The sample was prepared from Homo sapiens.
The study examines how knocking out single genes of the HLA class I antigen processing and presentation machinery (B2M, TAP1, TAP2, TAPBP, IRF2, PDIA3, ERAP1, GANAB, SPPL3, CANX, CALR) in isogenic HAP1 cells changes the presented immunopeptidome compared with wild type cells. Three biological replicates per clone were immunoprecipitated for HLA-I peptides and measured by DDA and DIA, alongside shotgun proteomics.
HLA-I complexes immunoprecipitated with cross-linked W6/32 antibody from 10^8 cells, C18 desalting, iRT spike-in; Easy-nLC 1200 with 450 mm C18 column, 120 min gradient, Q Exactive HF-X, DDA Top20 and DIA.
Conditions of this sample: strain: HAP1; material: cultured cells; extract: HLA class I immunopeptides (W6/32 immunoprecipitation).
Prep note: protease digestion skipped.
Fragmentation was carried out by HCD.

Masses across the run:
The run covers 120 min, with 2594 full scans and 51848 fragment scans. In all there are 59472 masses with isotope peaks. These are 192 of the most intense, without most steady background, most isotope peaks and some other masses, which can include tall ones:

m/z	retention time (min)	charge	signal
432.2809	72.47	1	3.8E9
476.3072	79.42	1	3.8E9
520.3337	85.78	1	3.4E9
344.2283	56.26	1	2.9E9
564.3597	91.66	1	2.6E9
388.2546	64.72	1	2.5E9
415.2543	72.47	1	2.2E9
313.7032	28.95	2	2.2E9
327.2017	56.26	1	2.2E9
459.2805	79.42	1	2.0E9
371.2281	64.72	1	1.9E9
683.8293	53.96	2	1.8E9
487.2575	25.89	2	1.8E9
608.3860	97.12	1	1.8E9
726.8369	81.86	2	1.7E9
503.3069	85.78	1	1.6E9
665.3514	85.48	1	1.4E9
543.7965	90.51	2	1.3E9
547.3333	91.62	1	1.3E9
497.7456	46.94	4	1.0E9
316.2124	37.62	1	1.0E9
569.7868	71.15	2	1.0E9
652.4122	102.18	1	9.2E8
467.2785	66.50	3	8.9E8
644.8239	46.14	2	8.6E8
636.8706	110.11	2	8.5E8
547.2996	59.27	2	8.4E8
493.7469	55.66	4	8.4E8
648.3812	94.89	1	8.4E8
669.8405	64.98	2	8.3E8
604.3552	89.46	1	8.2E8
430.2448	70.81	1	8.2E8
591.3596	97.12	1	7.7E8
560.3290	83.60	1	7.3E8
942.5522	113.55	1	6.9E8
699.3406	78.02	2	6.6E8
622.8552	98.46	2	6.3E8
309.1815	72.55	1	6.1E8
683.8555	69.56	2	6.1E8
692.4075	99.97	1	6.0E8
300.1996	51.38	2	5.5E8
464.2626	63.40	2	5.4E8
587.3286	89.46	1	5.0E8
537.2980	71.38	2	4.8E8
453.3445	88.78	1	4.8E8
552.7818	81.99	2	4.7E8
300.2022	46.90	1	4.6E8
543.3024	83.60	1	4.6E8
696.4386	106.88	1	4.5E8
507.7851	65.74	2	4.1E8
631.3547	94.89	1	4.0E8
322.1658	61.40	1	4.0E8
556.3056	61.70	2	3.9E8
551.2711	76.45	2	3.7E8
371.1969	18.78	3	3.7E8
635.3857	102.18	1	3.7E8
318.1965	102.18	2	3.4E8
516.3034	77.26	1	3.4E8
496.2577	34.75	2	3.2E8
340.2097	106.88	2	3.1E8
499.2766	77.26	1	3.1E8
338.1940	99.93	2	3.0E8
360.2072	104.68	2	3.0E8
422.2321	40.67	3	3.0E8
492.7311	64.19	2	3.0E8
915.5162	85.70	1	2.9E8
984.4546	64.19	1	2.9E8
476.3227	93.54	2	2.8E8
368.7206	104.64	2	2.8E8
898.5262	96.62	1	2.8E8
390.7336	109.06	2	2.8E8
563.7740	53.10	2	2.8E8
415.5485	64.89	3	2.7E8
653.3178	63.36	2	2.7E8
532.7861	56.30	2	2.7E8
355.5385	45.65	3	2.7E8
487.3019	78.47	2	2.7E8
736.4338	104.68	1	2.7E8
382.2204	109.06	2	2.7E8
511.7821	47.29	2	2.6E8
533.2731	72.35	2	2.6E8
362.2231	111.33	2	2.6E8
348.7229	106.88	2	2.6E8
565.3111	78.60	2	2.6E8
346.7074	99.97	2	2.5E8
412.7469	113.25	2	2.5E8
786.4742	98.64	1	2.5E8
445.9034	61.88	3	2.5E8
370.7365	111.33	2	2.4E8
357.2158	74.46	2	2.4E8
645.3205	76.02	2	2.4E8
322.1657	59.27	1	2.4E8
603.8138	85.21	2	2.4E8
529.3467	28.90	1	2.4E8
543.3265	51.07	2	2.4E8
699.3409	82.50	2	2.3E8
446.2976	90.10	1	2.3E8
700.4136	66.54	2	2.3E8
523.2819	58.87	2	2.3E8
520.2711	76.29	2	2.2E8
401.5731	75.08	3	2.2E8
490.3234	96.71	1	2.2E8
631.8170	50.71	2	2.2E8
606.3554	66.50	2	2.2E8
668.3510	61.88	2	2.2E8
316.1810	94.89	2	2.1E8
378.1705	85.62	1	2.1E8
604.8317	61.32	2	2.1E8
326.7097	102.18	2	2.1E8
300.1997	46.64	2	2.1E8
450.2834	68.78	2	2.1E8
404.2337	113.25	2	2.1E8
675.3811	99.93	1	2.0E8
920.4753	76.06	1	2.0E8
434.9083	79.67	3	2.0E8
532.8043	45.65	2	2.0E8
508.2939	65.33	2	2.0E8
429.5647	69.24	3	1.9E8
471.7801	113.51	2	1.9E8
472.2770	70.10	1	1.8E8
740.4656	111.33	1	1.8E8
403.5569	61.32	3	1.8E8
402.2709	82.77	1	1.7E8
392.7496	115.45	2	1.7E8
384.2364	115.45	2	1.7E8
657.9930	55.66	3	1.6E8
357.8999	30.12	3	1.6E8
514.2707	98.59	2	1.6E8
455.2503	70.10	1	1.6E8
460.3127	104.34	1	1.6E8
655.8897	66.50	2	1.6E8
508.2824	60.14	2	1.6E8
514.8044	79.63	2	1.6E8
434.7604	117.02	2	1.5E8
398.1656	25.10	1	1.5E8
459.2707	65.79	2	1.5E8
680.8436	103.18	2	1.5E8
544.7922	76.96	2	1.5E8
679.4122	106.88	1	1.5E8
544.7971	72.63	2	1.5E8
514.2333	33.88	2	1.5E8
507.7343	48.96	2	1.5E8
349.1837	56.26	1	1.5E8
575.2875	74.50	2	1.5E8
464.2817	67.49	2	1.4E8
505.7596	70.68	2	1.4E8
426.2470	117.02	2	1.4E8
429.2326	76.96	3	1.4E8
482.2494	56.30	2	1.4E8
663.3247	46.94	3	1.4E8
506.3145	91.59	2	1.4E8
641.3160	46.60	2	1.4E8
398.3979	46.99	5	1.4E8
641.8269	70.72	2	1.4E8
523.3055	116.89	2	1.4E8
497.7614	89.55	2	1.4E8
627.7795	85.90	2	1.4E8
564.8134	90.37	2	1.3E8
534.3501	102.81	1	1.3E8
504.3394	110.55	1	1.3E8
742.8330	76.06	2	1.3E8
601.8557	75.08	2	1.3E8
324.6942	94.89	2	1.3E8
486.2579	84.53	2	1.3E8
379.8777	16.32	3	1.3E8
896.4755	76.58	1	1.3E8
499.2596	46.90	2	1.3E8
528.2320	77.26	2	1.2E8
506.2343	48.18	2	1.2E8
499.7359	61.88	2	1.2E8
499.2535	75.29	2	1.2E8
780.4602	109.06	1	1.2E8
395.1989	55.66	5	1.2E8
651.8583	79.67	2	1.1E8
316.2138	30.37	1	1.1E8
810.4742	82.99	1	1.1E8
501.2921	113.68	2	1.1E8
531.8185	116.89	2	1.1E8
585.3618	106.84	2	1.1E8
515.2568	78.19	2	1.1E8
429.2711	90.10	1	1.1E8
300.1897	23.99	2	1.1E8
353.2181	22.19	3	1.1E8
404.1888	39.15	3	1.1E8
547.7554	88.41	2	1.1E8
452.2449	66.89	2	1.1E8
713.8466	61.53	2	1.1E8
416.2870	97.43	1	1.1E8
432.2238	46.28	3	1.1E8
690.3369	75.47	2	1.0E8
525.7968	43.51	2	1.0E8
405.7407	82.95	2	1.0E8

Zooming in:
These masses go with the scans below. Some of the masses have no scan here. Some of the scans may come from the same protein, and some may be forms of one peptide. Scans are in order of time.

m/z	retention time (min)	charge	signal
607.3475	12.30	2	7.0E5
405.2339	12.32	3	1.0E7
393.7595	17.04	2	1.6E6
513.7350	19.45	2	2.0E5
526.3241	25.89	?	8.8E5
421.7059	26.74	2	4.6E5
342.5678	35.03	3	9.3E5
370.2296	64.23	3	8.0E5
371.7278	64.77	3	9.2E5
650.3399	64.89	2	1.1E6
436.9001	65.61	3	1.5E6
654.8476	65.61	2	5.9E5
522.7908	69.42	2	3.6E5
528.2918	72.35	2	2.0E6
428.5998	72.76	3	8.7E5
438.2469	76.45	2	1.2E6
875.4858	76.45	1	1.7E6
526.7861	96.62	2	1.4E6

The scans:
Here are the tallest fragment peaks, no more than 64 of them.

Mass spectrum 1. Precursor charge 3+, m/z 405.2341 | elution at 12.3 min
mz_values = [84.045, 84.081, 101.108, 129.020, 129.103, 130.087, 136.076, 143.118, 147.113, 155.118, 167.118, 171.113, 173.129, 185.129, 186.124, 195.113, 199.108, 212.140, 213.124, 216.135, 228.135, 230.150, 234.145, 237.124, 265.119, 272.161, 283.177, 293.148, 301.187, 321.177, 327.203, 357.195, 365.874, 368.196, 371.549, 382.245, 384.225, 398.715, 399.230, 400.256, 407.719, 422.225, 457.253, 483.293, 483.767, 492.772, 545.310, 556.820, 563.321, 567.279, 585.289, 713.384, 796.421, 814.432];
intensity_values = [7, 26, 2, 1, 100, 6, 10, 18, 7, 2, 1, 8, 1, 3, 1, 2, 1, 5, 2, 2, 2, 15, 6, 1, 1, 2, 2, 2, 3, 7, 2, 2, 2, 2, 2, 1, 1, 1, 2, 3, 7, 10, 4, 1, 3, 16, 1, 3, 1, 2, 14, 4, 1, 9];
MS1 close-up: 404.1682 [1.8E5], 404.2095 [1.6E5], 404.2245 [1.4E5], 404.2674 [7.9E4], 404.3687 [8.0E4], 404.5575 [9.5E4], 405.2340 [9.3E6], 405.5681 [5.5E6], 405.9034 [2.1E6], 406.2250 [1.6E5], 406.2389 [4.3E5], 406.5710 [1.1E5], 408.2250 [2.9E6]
Potential peptides:
- TKAVTKYTSSK (confident)
Protein: Histone H2B type 1-C/E/F/G/I (H2BC4, P62807) (or a close relative)
Interpreted peaks: 147.113 = y1; 234.145 = y2; 321.177 = y3; 422.225 = y4; 585.289 = y5; 293.148 = y5²⁺; 713.384 = y6; 357.195 = y6²⁺; 814.432 = y7; 407.719 = y7²⁺; 457.253 = y8²⁺; 492.772 = y9²⁺; 556.820 = y10²⁺; 371.549 = y10³⁺; 230.150 = b2; 301.187 = b3; 400.256 = b4; 129.103 = y1-H2O; 130.087 = y1-NH3; 216.135 = y2-H2O; 567.279 = y5-H2O; 796.421 = y7-H2O; 398.715 = y7-H2O²⁺; 483.767 = y9-H2O²⁺; 212.140 = b2-H2O; 213.124 = b2-NH3; 283.177 = b3-H2O; 382.245 = b4-H2O; 483.293 = b5-H2O; 399.230 = parent-H2O³⁺; 143.118 = int(AV-CO); 171.113 = int(AV); 237.124 = int(YT-CO); 265.119 = int(YT); 272.161 = int(AVT); 84.081 = imm. K-NH3; 101.108 = imm. K; 136.076 = imm. Y

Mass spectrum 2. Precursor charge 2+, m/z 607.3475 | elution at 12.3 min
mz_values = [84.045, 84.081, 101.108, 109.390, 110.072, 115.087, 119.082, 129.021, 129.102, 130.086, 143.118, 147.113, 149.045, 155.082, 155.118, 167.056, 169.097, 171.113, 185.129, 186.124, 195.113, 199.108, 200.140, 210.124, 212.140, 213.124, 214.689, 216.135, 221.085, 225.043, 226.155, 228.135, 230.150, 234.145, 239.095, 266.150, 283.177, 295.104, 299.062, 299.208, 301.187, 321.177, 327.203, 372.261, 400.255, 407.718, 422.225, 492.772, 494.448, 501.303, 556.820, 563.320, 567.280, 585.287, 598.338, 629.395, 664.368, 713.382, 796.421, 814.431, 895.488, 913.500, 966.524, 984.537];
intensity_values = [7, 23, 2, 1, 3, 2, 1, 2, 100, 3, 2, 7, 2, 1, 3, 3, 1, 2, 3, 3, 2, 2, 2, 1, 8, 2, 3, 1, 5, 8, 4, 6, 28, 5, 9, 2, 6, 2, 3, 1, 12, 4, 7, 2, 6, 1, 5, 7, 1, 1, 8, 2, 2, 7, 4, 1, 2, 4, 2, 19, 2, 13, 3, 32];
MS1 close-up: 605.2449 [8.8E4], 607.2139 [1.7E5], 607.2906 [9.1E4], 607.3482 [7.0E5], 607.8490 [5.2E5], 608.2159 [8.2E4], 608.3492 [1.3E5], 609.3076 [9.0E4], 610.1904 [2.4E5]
The same neutral mass as scan 1, at another charge and at about the same time. Recurring here: that scan's y3, y4, y5, y6, y7, y7²⁺, y9²⁺ and y10²⁺.
Potential peptides:
- TKAVTKYTSSK (confident)
Protein: Histone H2B type 1-C/E/F/G/I (H2BC4, P62807) (or a close relative)
Interpreted peaks: 147.113 = y1; 234.145 = y2; 321.177 = y3; 422.225 = y4; 585.287 = y5; 713.382 = y6; 814.431 = y7; 407.718 = y7²⁺; 913.500 = y8; 984.537 = y9; 492.772 = y9²⁺; 556.820 = y10²⁺; 230.150 = b2; 301.187 = b3; 400.255 = b4; 501.303 = b5; 629.395 = b6; 129.102 = y1-H2O; 130.086 = y1-NH3; 216.135 = y2-H2O; 567.280 = y5-H2O; 796.421 = y7-H2O; 895.488 = y8-H2O; 966.524 = y9-H2O; 212.140 = b2-H2O; 213.124 = b2-NH3; 283.177 = b3-H2O; 372.261 = a4; 598.338 = parent-H2O²⁺; 143.118 = int(AV-CO); 171.113 = int(AV); 200.140 = int(KA); 299.208 = int(KAV); 84.081 = imm. K-NH3; 101.108 = imm. K

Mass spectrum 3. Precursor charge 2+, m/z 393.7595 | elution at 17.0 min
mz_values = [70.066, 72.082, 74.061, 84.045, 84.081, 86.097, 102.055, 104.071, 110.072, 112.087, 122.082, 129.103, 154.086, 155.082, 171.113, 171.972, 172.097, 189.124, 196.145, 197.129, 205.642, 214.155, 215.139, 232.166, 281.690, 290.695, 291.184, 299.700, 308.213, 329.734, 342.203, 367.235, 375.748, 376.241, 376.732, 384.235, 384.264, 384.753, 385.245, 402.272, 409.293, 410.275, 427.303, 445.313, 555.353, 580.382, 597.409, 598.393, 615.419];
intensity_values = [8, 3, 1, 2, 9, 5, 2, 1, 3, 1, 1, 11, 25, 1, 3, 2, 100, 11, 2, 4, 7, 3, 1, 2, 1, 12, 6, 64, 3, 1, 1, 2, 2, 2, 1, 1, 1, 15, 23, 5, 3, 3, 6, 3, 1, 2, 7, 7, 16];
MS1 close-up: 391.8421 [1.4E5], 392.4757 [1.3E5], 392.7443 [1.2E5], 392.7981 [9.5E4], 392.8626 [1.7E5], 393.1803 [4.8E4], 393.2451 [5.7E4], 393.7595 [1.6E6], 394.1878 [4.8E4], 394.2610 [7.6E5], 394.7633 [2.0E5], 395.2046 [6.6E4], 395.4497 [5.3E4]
Potential peptides: no reliable match

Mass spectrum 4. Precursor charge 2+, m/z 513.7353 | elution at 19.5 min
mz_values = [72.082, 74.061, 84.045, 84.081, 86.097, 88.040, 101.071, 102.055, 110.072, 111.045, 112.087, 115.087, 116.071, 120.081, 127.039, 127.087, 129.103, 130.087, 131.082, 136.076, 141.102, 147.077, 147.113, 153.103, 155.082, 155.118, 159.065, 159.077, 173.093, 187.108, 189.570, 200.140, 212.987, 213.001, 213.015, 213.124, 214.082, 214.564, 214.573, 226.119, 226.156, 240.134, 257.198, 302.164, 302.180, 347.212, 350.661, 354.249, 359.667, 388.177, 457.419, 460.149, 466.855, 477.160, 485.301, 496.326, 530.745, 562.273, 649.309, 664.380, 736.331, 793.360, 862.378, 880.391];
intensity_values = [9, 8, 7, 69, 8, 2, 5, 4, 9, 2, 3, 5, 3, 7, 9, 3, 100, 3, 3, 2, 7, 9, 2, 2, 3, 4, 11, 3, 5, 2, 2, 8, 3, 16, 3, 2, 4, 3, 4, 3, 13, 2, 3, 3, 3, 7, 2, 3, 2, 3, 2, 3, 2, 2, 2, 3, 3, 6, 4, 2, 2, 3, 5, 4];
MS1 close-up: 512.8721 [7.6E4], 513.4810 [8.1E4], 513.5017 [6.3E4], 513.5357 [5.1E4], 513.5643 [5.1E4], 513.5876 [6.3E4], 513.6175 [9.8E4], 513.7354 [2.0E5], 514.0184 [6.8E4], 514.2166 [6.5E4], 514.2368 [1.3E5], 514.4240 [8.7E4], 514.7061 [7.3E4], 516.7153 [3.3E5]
Potential peptides: none found

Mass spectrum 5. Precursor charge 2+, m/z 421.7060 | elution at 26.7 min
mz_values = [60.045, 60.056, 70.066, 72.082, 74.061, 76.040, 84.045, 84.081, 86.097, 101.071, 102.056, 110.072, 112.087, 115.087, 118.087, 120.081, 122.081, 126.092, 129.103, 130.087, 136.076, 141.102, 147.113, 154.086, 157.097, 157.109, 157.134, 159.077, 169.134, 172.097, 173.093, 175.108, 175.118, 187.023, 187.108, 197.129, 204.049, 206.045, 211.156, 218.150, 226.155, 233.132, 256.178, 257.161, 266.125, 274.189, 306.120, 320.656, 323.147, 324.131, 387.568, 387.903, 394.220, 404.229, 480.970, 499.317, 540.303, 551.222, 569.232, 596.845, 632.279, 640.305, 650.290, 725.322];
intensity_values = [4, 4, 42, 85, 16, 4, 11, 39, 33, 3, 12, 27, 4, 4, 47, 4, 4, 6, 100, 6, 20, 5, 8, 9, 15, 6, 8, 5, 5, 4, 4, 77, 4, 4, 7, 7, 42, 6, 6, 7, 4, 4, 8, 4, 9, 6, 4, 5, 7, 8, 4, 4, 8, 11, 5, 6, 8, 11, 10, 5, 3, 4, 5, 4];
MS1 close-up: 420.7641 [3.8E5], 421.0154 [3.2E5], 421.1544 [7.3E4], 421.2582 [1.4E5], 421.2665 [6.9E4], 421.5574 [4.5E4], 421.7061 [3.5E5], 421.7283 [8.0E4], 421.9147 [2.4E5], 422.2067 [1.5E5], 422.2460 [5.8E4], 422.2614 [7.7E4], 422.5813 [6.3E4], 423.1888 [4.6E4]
Potential peptides:
- GEHSGTVGV (confident)
Protein: Histone-lysine N-methyltransferase KMT5B (KMT5B, Q4FZB7)
Interpreted peaks: 118.087 = y1; 175.108 = y2; 324.131 = b3; 569.232 = b6; 725.322 = b8; 157.097 = y2-H2O; 306.120 = b3-H2O; 551.222 = b6-H2O; 650.290 = b7-H2O; 159.077 = a2; 60.045 = imm. S; 72.082 = imm. V; 74.061 = imm. T; 84.045 = imm. E-H2O; 102.056 = imm. E; 110.072 = imm. H

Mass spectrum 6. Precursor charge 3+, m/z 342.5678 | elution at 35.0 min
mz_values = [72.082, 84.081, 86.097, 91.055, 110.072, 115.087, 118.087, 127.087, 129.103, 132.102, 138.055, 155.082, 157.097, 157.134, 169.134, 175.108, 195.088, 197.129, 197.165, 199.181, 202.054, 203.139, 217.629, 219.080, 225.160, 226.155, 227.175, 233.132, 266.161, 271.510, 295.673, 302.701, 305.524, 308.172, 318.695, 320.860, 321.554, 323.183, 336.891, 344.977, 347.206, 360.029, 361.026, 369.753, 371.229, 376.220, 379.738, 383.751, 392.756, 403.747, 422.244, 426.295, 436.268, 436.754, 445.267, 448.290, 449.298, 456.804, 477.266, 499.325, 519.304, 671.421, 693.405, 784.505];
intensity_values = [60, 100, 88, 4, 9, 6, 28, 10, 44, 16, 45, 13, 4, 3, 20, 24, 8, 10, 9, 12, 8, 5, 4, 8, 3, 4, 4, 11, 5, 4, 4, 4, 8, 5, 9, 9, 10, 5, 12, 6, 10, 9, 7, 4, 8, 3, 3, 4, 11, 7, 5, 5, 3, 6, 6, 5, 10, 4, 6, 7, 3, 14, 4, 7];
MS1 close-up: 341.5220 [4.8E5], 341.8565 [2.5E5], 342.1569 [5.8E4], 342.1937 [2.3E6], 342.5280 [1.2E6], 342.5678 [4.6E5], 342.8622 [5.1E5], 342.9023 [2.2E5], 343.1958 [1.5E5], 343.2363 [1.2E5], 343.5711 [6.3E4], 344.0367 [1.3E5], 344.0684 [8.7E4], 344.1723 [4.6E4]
Potential peptides:
- KLLSRPKAI (confident)
Protein: Nucleotidyltransferase MB21D2 (MB21D2, Q8IYB1)
Interpreted peaks: 132.102 = y1; 203.139 = y2; 671.421 = y6; 784.505 = y7; 392.756 = y7²⁺; 449.298 = y8²⁺; 383.751 = y7-H2O²⁺; 225.160 = b2-NH3; 169.134 = b3-H2O²⁺; 336.891 = parent-NH3³⁺; 84.081 = imm. K-NH3; 86.097 = imm. L/I

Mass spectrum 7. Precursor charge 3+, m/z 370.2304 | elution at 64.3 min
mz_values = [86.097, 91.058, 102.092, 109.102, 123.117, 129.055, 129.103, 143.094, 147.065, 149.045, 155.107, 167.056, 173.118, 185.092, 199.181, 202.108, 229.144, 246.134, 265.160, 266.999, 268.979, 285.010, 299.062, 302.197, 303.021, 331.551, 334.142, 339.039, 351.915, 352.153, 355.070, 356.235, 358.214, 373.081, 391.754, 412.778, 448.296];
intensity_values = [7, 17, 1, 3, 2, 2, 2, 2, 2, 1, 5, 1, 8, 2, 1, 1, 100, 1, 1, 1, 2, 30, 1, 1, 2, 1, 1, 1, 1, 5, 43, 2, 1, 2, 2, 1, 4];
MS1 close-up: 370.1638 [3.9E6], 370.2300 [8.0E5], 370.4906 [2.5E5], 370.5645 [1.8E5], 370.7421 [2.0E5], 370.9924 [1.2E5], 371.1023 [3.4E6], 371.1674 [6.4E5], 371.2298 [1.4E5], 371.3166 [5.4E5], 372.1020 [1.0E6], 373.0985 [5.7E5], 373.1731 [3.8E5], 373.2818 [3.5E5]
Potential peptides:
- LLVEHALSKV (possible)
Protein: Staphylococcal nuclease domain-containing protein 1 (SND1, Q7KZF4), if the peptide is right
Interpreted peaks: 199.181 = a2; 86.097 = imm. L/I

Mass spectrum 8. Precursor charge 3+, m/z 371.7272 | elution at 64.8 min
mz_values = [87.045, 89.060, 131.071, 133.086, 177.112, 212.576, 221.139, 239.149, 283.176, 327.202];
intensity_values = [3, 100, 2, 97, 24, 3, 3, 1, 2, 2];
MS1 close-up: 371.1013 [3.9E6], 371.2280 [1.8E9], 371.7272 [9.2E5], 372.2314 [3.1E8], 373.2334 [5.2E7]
Potential peptides: no confident match

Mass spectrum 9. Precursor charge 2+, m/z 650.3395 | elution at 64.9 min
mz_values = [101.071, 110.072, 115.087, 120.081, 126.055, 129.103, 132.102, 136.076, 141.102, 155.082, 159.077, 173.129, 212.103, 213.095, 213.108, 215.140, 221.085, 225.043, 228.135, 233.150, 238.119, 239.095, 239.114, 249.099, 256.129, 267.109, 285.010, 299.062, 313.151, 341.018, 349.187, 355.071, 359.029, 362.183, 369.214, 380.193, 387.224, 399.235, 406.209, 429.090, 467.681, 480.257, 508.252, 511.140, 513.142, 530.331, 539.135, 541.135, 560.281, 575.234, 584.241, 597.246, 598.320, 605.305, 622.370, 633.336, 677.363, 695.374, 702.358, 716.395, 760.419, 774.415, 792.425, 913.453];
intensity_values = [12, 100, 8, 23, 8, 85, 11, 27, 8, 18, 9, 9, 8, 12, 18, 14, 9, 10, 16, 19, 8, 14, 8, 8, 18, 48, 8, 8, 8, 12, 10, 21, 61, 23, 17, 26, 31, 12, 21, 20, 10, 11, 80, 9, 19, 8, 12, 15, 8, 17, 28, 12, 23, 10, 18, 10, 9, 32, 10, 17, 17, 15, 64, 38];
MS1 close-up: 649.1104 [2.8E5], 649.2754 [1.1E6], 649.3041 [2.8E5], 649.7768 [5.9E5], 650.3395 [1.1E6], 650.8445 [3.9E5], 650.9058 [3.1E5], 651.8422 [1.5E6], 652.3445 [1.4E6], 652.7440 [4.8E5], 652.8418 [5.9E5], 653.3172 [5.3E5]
Potential peptides:
- HELQPPPGGPGTL (confident)
Protein: Sharpin (SHARPIN, Q9H0F6)
Interpreted peaks: 132.102 = y1; 233.150 = y2; 387.224 = y4; 598.320 = y7; 695.374 = y8; 792.425 = y9; 267.109 = b2; 380.193 = b3; 508.252 = b4; 605.305 = b5; 702.358 = b6; 913.453 = b9; 215.140 = y2-H2O; 369.214 = y4-H2O; 677.363 = y8-H2O; 774.415 = y9-H2O; 249.099 = b2-H2O; 362.183 = b3-H2O; 239.114 = a2; 480.257 = a4; 155.082 = int(PG); 159.077 = int(GT); 212.103 = int(PGG); 238.119 = int(PGT-H2O); 256.129 = int(PGT); 313.151 = int(GPGT); 349.187 = int(PPPG); 406.209 = int(PPPGG); 101.071 = imm. Q; 110.072 = imm. H

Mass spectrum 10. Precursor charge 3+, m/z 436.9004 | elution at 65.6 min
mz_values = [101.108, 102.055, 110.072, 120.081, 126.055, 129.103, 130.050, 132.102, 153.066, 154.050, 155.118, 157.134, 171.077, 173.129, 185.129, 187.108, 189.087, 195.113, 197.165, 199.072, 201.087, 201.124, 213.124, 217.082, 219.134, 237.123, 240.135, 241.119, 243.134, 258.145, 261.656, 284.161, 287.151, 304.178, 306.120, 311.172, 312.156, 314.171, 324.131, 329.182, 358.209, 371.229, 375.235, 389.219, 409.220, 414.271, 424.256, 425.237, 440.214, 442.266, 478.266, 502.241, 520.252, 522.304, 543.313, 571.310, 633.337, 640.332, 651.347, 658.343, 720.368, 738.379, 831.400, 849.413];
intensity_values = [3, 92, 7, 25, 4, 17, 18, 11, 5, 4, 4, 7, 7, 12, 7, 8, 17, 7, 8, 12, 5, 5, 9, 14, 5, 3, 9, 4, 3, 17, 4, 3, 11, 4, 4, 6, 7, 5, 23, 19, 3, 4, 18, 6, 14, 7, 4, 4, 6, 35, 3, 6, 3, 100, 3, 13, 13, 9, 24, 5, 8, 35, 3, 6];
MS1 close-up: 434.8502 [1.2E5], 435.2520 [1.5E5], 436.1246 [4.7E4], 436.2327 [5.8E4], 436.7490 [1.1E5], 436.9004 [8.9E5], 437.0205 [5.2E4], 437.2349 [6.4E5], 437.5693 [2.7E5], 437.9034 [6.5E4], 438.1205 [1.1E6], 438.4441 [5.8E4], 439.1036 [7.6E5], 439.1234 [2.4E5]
Potential peptides:
- KEALESEFRSL (confident)
Protein: Exocyst complex component 7 (EXOC7, Q9UPT5)
Interpreted peaks: 132.102 = y1; 219.134 = y2; 375.235 = y3; 522.304 = y4; 261.656 = y4²⁺; 651.347 = y5; 738.379 = y6; 258.145 = b2; 329.182 = b3; 442.266 = b4; 571.310 = b5; 658.343 = b6; 201.124 = y2-H2O; 358.209 = y3-NH3; 633.337 = y5-H2O; 720.368 = y6-H2O; 849.413 = y7-H2O; 240.135 = b2-H2O; 241.119 = b2-NH3; 311.172 = b3-H2O; 312.156 = b3-NH3; 424.256 = b4-H2O; 425.237 = b4-NH3; 213.124 = b4-NH3²⁺; 640.332 = b6-H2O; 101.108 = a1; 414.271 = a4; 543.313 = a5; 157.134 = int(AL-CO); 185.129 = int(AL); 189.087 = int(ES-CO); 199.072 = int(ES-H2O); 201.087 = int(EA); 217.082 = int(ES); 243.134 = int(LE); 304.178 = int(FR); 314.171 = int(EAL); 520.252 = int(SEFR); 102.055 = imm. E; 120.081 = imm. F

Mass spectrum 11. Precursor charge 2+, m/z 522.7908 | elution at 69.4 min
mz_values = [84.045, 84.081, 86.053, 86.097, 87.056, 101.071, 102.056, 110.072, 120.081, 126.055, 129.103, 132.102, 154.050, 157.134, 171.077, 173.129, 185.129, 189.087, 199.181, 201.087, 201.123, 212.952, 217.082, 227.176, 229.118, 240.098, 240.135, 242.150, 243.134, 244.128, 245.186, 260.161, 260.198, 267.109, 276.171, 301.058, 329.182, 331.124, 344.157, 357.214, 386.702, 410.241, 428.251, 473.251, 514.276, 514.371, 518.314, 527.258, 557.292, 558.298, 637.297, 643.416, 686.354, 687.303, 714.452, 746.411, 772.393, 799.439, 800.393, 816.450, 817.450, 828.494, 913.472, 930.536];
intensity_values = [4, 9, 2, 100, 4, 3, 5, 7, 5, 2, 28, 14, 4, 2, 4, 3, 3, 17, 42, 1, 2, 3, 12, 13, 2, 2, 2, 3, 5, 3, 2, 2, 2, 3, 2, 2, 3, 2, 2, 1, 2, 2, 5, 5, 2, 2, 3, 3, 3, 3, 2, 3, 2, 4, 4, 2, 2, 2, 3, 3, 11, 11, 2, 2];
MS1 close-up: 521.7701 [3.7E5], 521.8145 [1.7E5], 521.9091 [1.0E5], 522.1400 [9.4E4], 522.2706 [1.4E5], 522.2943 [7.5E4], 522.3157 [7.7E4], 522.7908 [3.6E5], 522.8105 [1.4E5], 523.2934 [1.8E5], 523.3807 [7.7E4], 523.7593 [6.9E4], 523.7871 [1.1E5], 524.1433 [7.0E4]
Potential peptides:
- SENAERILI (confident)
Protein: Inositol 1,4,5-trisphosphate-gated calcium channel ITPR3 (ITPR3, Q14573)
Interpreted peaks: 132.102 = y1; 245.186 = y2; 514.371 = y4; 643.416 = y5; 714.452 = y6; 828.494 = y7; 217.082 = b2; 331.124 = b3; 687.303 = b6; 344.157 = b6²⁺; 800.393 = b7; 913.472 = b8; 227.176 = y2-H2O; 189.087 = a2; 772.393 = a7; 514.276 = parent-NH3²⁺; 201.087 = int(AE); 84.045 = imm. E-H2O; 86.097 = imm. L/I; 87.056 = imm. N; 102.056 = imm. E

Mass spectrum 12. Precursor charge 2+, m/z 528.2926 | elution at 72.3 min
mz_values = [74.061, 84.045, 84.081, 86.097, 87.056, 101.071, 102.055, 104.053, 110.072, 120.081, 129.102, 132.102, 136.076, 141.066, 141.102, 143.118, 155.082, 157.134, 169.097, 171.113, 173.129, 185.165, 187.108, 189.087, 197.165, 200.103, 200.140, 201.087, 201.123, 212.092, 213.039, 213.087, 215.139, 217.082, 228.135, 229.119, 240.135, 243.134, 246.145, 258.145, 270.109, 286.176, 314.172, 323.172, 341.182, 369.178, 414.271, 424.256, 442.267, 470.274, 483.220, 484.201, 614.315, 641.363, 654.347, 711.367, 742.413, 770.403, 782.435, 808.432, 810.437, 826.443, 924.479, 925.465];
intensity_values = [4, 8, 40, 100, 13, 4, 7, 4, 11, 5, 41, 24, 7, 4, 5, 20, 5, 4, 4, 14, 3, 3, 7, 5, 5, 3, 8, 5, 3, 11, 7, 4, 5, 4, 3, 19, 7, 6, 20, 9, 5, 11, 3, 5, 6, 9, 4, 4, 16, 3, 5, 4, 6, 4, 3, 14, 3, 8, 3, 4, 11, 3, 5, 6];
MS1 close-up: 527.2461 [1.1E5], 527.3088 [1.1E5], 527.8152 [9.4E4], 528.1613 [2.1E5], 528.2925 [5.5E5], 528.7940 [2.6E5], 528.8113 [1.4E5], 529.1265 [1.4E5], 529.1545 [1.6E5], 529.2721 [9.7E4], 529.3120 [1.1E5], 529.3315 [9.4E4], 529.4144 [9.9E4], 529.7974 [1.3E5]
Potential peptides:
- KEALPDGVNI (confident)
Protein: DNA polymerase epsilon subunit 3 (POLE3, Q9NRF9)
Interpreted peaks: 132.102 = y1; 246.145 = y2; 614.315 = y6; 258.145 = b2; 442.267 = b4; 654.347 = b6; 711.367 = b7; 810.437 = b8; 924.479 = b9; 228.135 = y2-H2O; 229.119 = y2-NH3; 240.135 = b2-H2O; 424.256 = b4-H2O; 414.271 = a4; 270.109 = int(PDG); 314.172 = int(EAL); 369.178 = int(PDGV); 483.220 = int(PDGVN); 84.045 = imm. E-H2O; 84.081 = imm. K-NH3; 86.097 = imm. L/I; 87.056 = imm. N; 102.055 = imm. E

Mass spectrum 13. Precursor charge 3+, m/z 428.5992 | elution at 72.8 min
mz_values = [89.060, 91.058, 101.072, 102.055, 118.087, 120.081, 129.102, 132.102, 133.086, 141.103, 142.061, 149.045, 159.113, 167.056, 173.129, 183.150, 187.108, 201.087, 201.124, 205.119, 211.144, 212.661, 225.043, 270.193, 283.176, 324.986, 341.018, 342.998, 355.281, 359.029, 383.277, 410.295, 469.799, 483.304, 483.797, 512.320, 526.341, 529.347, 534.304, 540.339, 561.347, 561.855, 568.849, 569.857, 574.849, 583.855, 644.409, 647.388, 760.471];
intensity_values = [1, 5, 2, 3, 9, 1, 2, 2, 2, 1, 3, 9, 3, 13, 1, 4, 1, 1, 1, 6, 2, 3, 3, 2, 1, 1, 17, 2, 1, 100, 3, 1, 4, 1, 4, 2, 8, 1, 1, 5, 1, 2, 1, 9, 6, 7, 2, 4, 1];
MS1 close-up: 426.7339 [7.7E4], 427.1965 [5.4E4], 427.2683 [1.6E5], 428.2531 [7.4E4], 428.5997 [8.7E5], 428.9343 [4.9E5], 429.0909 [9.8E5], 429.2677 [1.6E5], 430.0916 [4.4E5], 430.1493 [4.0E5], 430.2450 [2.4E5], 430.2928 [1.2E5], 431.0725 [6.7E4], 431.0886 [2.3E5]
Potential peptides:
- RLLEQGRLLSV (confident)
Protein: Ventral anterior homeobox 2 (VAX2, Q9UIW0)
Interpreted peaks: 118.087 = y1; 205.119 = y2; 644.409 = y6; 270.193 = b2; 383.277 = b3; 512.320 = b4; 483.797 = b8²⁺; 540.339 = b9²⁺; 583.855 = b10²⁺; 187.108 = y2-H2O; 574.849 = b10-H2O²⁺; 355.281 = a3; 101.072 = imm. Q; 102.055 = imm. E

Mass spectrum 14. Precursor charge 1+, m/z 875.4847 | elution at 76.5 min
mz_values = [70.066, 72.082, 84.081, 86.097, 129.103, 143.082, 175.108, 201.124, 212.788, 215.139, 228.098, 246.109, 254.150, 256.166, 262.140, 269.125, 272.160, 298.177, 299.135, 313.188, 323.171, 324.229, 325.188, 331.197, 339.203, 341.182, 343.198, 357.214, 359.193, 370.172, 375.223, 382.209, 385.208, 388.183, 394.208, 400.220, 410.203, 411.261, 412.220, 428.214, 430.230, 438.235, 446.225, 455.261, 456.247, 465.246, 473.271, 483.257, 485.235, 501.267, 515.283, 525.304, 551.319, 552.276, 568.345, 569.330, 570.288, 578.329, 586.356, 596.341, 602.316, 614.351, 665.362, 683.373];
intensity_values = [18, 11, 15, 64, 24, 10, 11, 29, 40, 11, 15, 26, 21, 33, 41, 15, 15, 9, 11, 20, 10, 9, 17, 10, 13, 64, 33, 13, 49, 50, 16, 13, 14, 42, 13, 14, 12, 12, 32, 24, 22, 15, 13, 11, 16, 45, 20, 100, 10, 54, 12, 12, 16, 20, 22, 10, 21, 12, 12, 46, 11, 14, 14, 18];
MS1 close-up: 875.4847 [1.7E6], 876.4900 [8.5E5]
Potential peptides:
- AALSGTLSGV (confident)
Protein: DNA replication licensing factor MCM5 (MCM5, P33992)
Interpreted peaks: 175.108 = y2; 262.140 = y3; 375.223 = y4; 143.082 = b2; 256.166 = b3; 343.198 = b4; 400.220 = b5; 501.267 = b6; 614.351 = b7; 357.214 = y4-H2O; 515.283 = y6-H2O; 602.316 = y7-H2O; 382.209 = b5-H2O; 483.257 = b6-H2O; 596.341 = b7-H2O; 683.373 = b8-H2O; 473.271 = a6; 586.356 = a7; 228.098 = int(SGT-H2O); 246.109 = int(SGT); 254.150 = int(ALS-H2O); 272.160 = int(ALS); 359.193 = int(LSGT); 72.082 = imm. V; 86.097 = imm. L/I

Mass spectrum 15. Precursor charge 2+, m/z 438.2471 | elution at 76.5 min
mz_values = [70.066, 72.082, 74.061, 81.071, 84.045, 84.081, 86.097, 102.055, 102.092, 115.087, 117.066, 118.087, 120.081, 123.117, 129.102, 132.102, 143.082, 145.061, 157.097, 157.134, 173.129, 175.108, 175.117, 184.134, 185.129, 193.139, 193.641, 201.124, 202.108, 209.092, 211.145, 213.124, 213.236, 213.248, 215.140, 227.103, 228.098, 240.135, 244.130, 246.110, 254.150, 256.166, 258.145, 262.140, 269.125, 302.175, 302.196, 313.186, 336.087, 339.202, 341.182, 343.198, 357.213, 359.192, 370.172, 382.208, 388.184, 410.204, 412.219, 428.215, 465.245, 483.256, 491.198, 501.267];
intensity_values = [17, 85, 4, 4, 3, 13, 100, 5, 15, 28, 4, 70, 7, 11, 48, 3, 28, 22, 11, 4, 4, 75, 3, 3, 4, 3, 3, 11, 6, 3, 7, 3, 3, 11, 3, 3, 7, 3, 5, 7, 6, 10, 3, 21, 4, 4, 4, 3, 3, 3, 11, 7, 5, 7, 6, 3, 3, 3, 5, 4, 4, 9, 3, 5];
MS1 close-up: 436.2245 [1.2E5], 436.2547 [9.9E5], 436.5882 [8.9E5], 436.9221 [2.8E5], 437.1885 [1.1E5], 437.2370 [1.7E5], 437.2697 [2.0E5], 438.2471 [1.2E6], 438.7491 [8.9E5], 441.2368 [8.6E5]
The same neutral mass as scan 14, at another charge and at about the same time. The peaks in common include that scan's b2, b3, b4, b6, y2 and y3.
Potential peptides:
- AALSGTLSGV (confident)
Protein: DNA replication licensing factor MCM5 (MCM5, P33992)
Interpreted peaks: 118.087 = y1; 175.108 = y2; 262.140 = y3; 143.082 = b2; 256.166 = b3; 343.198 = b4; 501.267 = b6; 157.097 = y2-H2O; 244.130 = y3-H2O; 357.213 = y4-H2O; 382.208 = b5-H2O; 483.256 = b6-H2O; 115.087 = a2; 117.066 = int(SG-CO); 145.061 = int(SG); 157.134 = int(AL-CO); 173.129 = int(LS-CO); 185.129 = int(AL); 201.124 = int(LS); 215.140 = int(TL); 228.098 = int(SGT-H2O); 240.135 = int(LSG-H2O); 246.110 = int(SGT); 258.145 = int(LSG); 359.192 = int(LSGT); 72.082 = imm. V; 74.061 = imm. T; 86.097 = imm. L/I

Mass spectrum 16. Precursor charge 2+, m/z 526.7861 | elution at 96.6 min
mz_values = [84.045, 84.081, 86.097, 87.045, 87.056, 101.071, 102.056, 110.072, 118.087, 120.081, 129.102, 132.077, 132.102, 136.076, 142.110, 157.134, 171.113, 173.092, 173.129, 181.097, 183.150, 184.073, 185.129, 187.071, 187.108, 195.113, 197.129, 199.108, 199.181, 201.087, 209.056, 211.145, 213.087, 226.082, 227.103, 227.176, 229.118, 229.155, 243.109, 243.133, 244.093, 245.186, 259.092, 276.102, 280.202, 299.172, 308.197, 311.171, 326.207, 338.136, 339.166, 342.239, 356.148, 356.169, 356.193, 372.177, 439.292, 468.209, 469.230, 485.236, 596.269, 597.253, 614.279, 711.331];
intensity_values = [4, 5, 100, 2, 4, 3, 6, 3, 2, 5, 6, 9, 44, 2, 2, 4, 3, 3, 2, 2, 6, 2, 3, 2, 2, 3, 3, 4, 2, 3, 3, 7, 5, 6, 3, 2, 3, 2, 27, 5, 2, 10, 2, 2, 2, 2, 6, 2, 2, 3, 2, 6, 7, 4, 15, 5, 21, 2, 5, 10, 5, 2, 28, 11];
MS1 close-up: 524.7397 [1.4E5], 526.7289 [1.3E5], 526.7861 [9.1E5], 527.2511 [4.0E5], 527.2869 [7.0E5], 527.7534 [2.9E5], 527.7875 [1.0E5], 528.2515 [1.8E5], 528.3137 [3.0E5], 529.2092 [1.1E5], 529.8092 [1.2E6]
Potential peptides:
- NQLEEPPLI (confident)
Protein: Huntingtin-interacting protein 1 (HIP1, O00291)
Interpreted peaks: 132.102 = y1; 245.186 = y2; 342.239 = y3; 439.292 = y4; 243.109 = b2; 356.193 = b3; 485.236 = b4; 614.279 = b5; 711.331 = b6; 227.176 = y2-H2O; 226.082 = b2-NH3; 339.166 = b3-NH3; 468.209 = b4-NH3; 596.269 = b5-H2O; 597.253 = b5-NH3; 87.056 = a1; 183.150 = int(PL-CO); 195.113 = int(PP); 199.108 = int(EP-CO); 211.145 = int(PL); 227.103 = int(EP); 243.133 = int(LE); 259.092 = int(EE); 308.197 = int(PPL); 338.136 = int(EEP-H2O); 356.148 = int(EEP); 372.177 = int(LEE); 469.230 = int(LEEP); 84.045 = imm. E-H2O; 86.097 = imm. L/I; 101.071 = imm. Q; 102.056 = imm. E

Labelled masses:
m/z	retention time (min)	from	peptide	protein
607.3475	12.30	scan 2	TKAVTKYTSSK	H2BC4 (or a close relative)
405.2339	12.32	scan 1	TKAVTKYTSSK	H2BC4 (or a close relative)
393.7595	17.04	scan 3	unlabelled	-
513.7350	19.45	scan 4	unlabelled	-
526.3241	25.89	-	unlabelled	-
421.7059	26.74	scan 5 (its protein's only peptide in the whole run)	GEHSGTVGV	KMT5B (rests on one peptide)
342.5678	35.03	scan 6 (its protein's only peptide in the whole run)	KLLSRPKAI	MB21D2 (rests on one peptide)
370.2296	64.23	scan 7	LLVEHALSKV (uncertain)	SND1, if the peptide is right
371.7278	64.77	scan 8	unlabelled	-
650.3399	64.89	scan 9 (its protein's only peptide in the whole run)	HELQPPPGGPGTL	SHARPIN (rests on one peptide)
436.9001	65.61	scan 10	KEALESEFRSL	EXOC7
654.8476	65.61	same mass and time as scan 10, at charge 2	KEALESEFRSL	EXOC7
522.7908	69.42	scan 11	SENAERILI	ITPR3
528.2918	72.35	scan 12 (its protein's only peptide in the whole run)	KEALPDGVNI	POLE3 (rests on one peptide)
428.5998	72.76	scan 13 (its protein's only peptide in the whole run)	RLLEQGRLLSV	VAX2 (rests on one peptide)
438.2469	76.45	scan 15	AALSGTLSGV	MCM5
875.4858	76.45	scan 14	AALSGTLSGV	MCM5
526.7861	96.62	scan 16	NQLEEPPLI	HIP1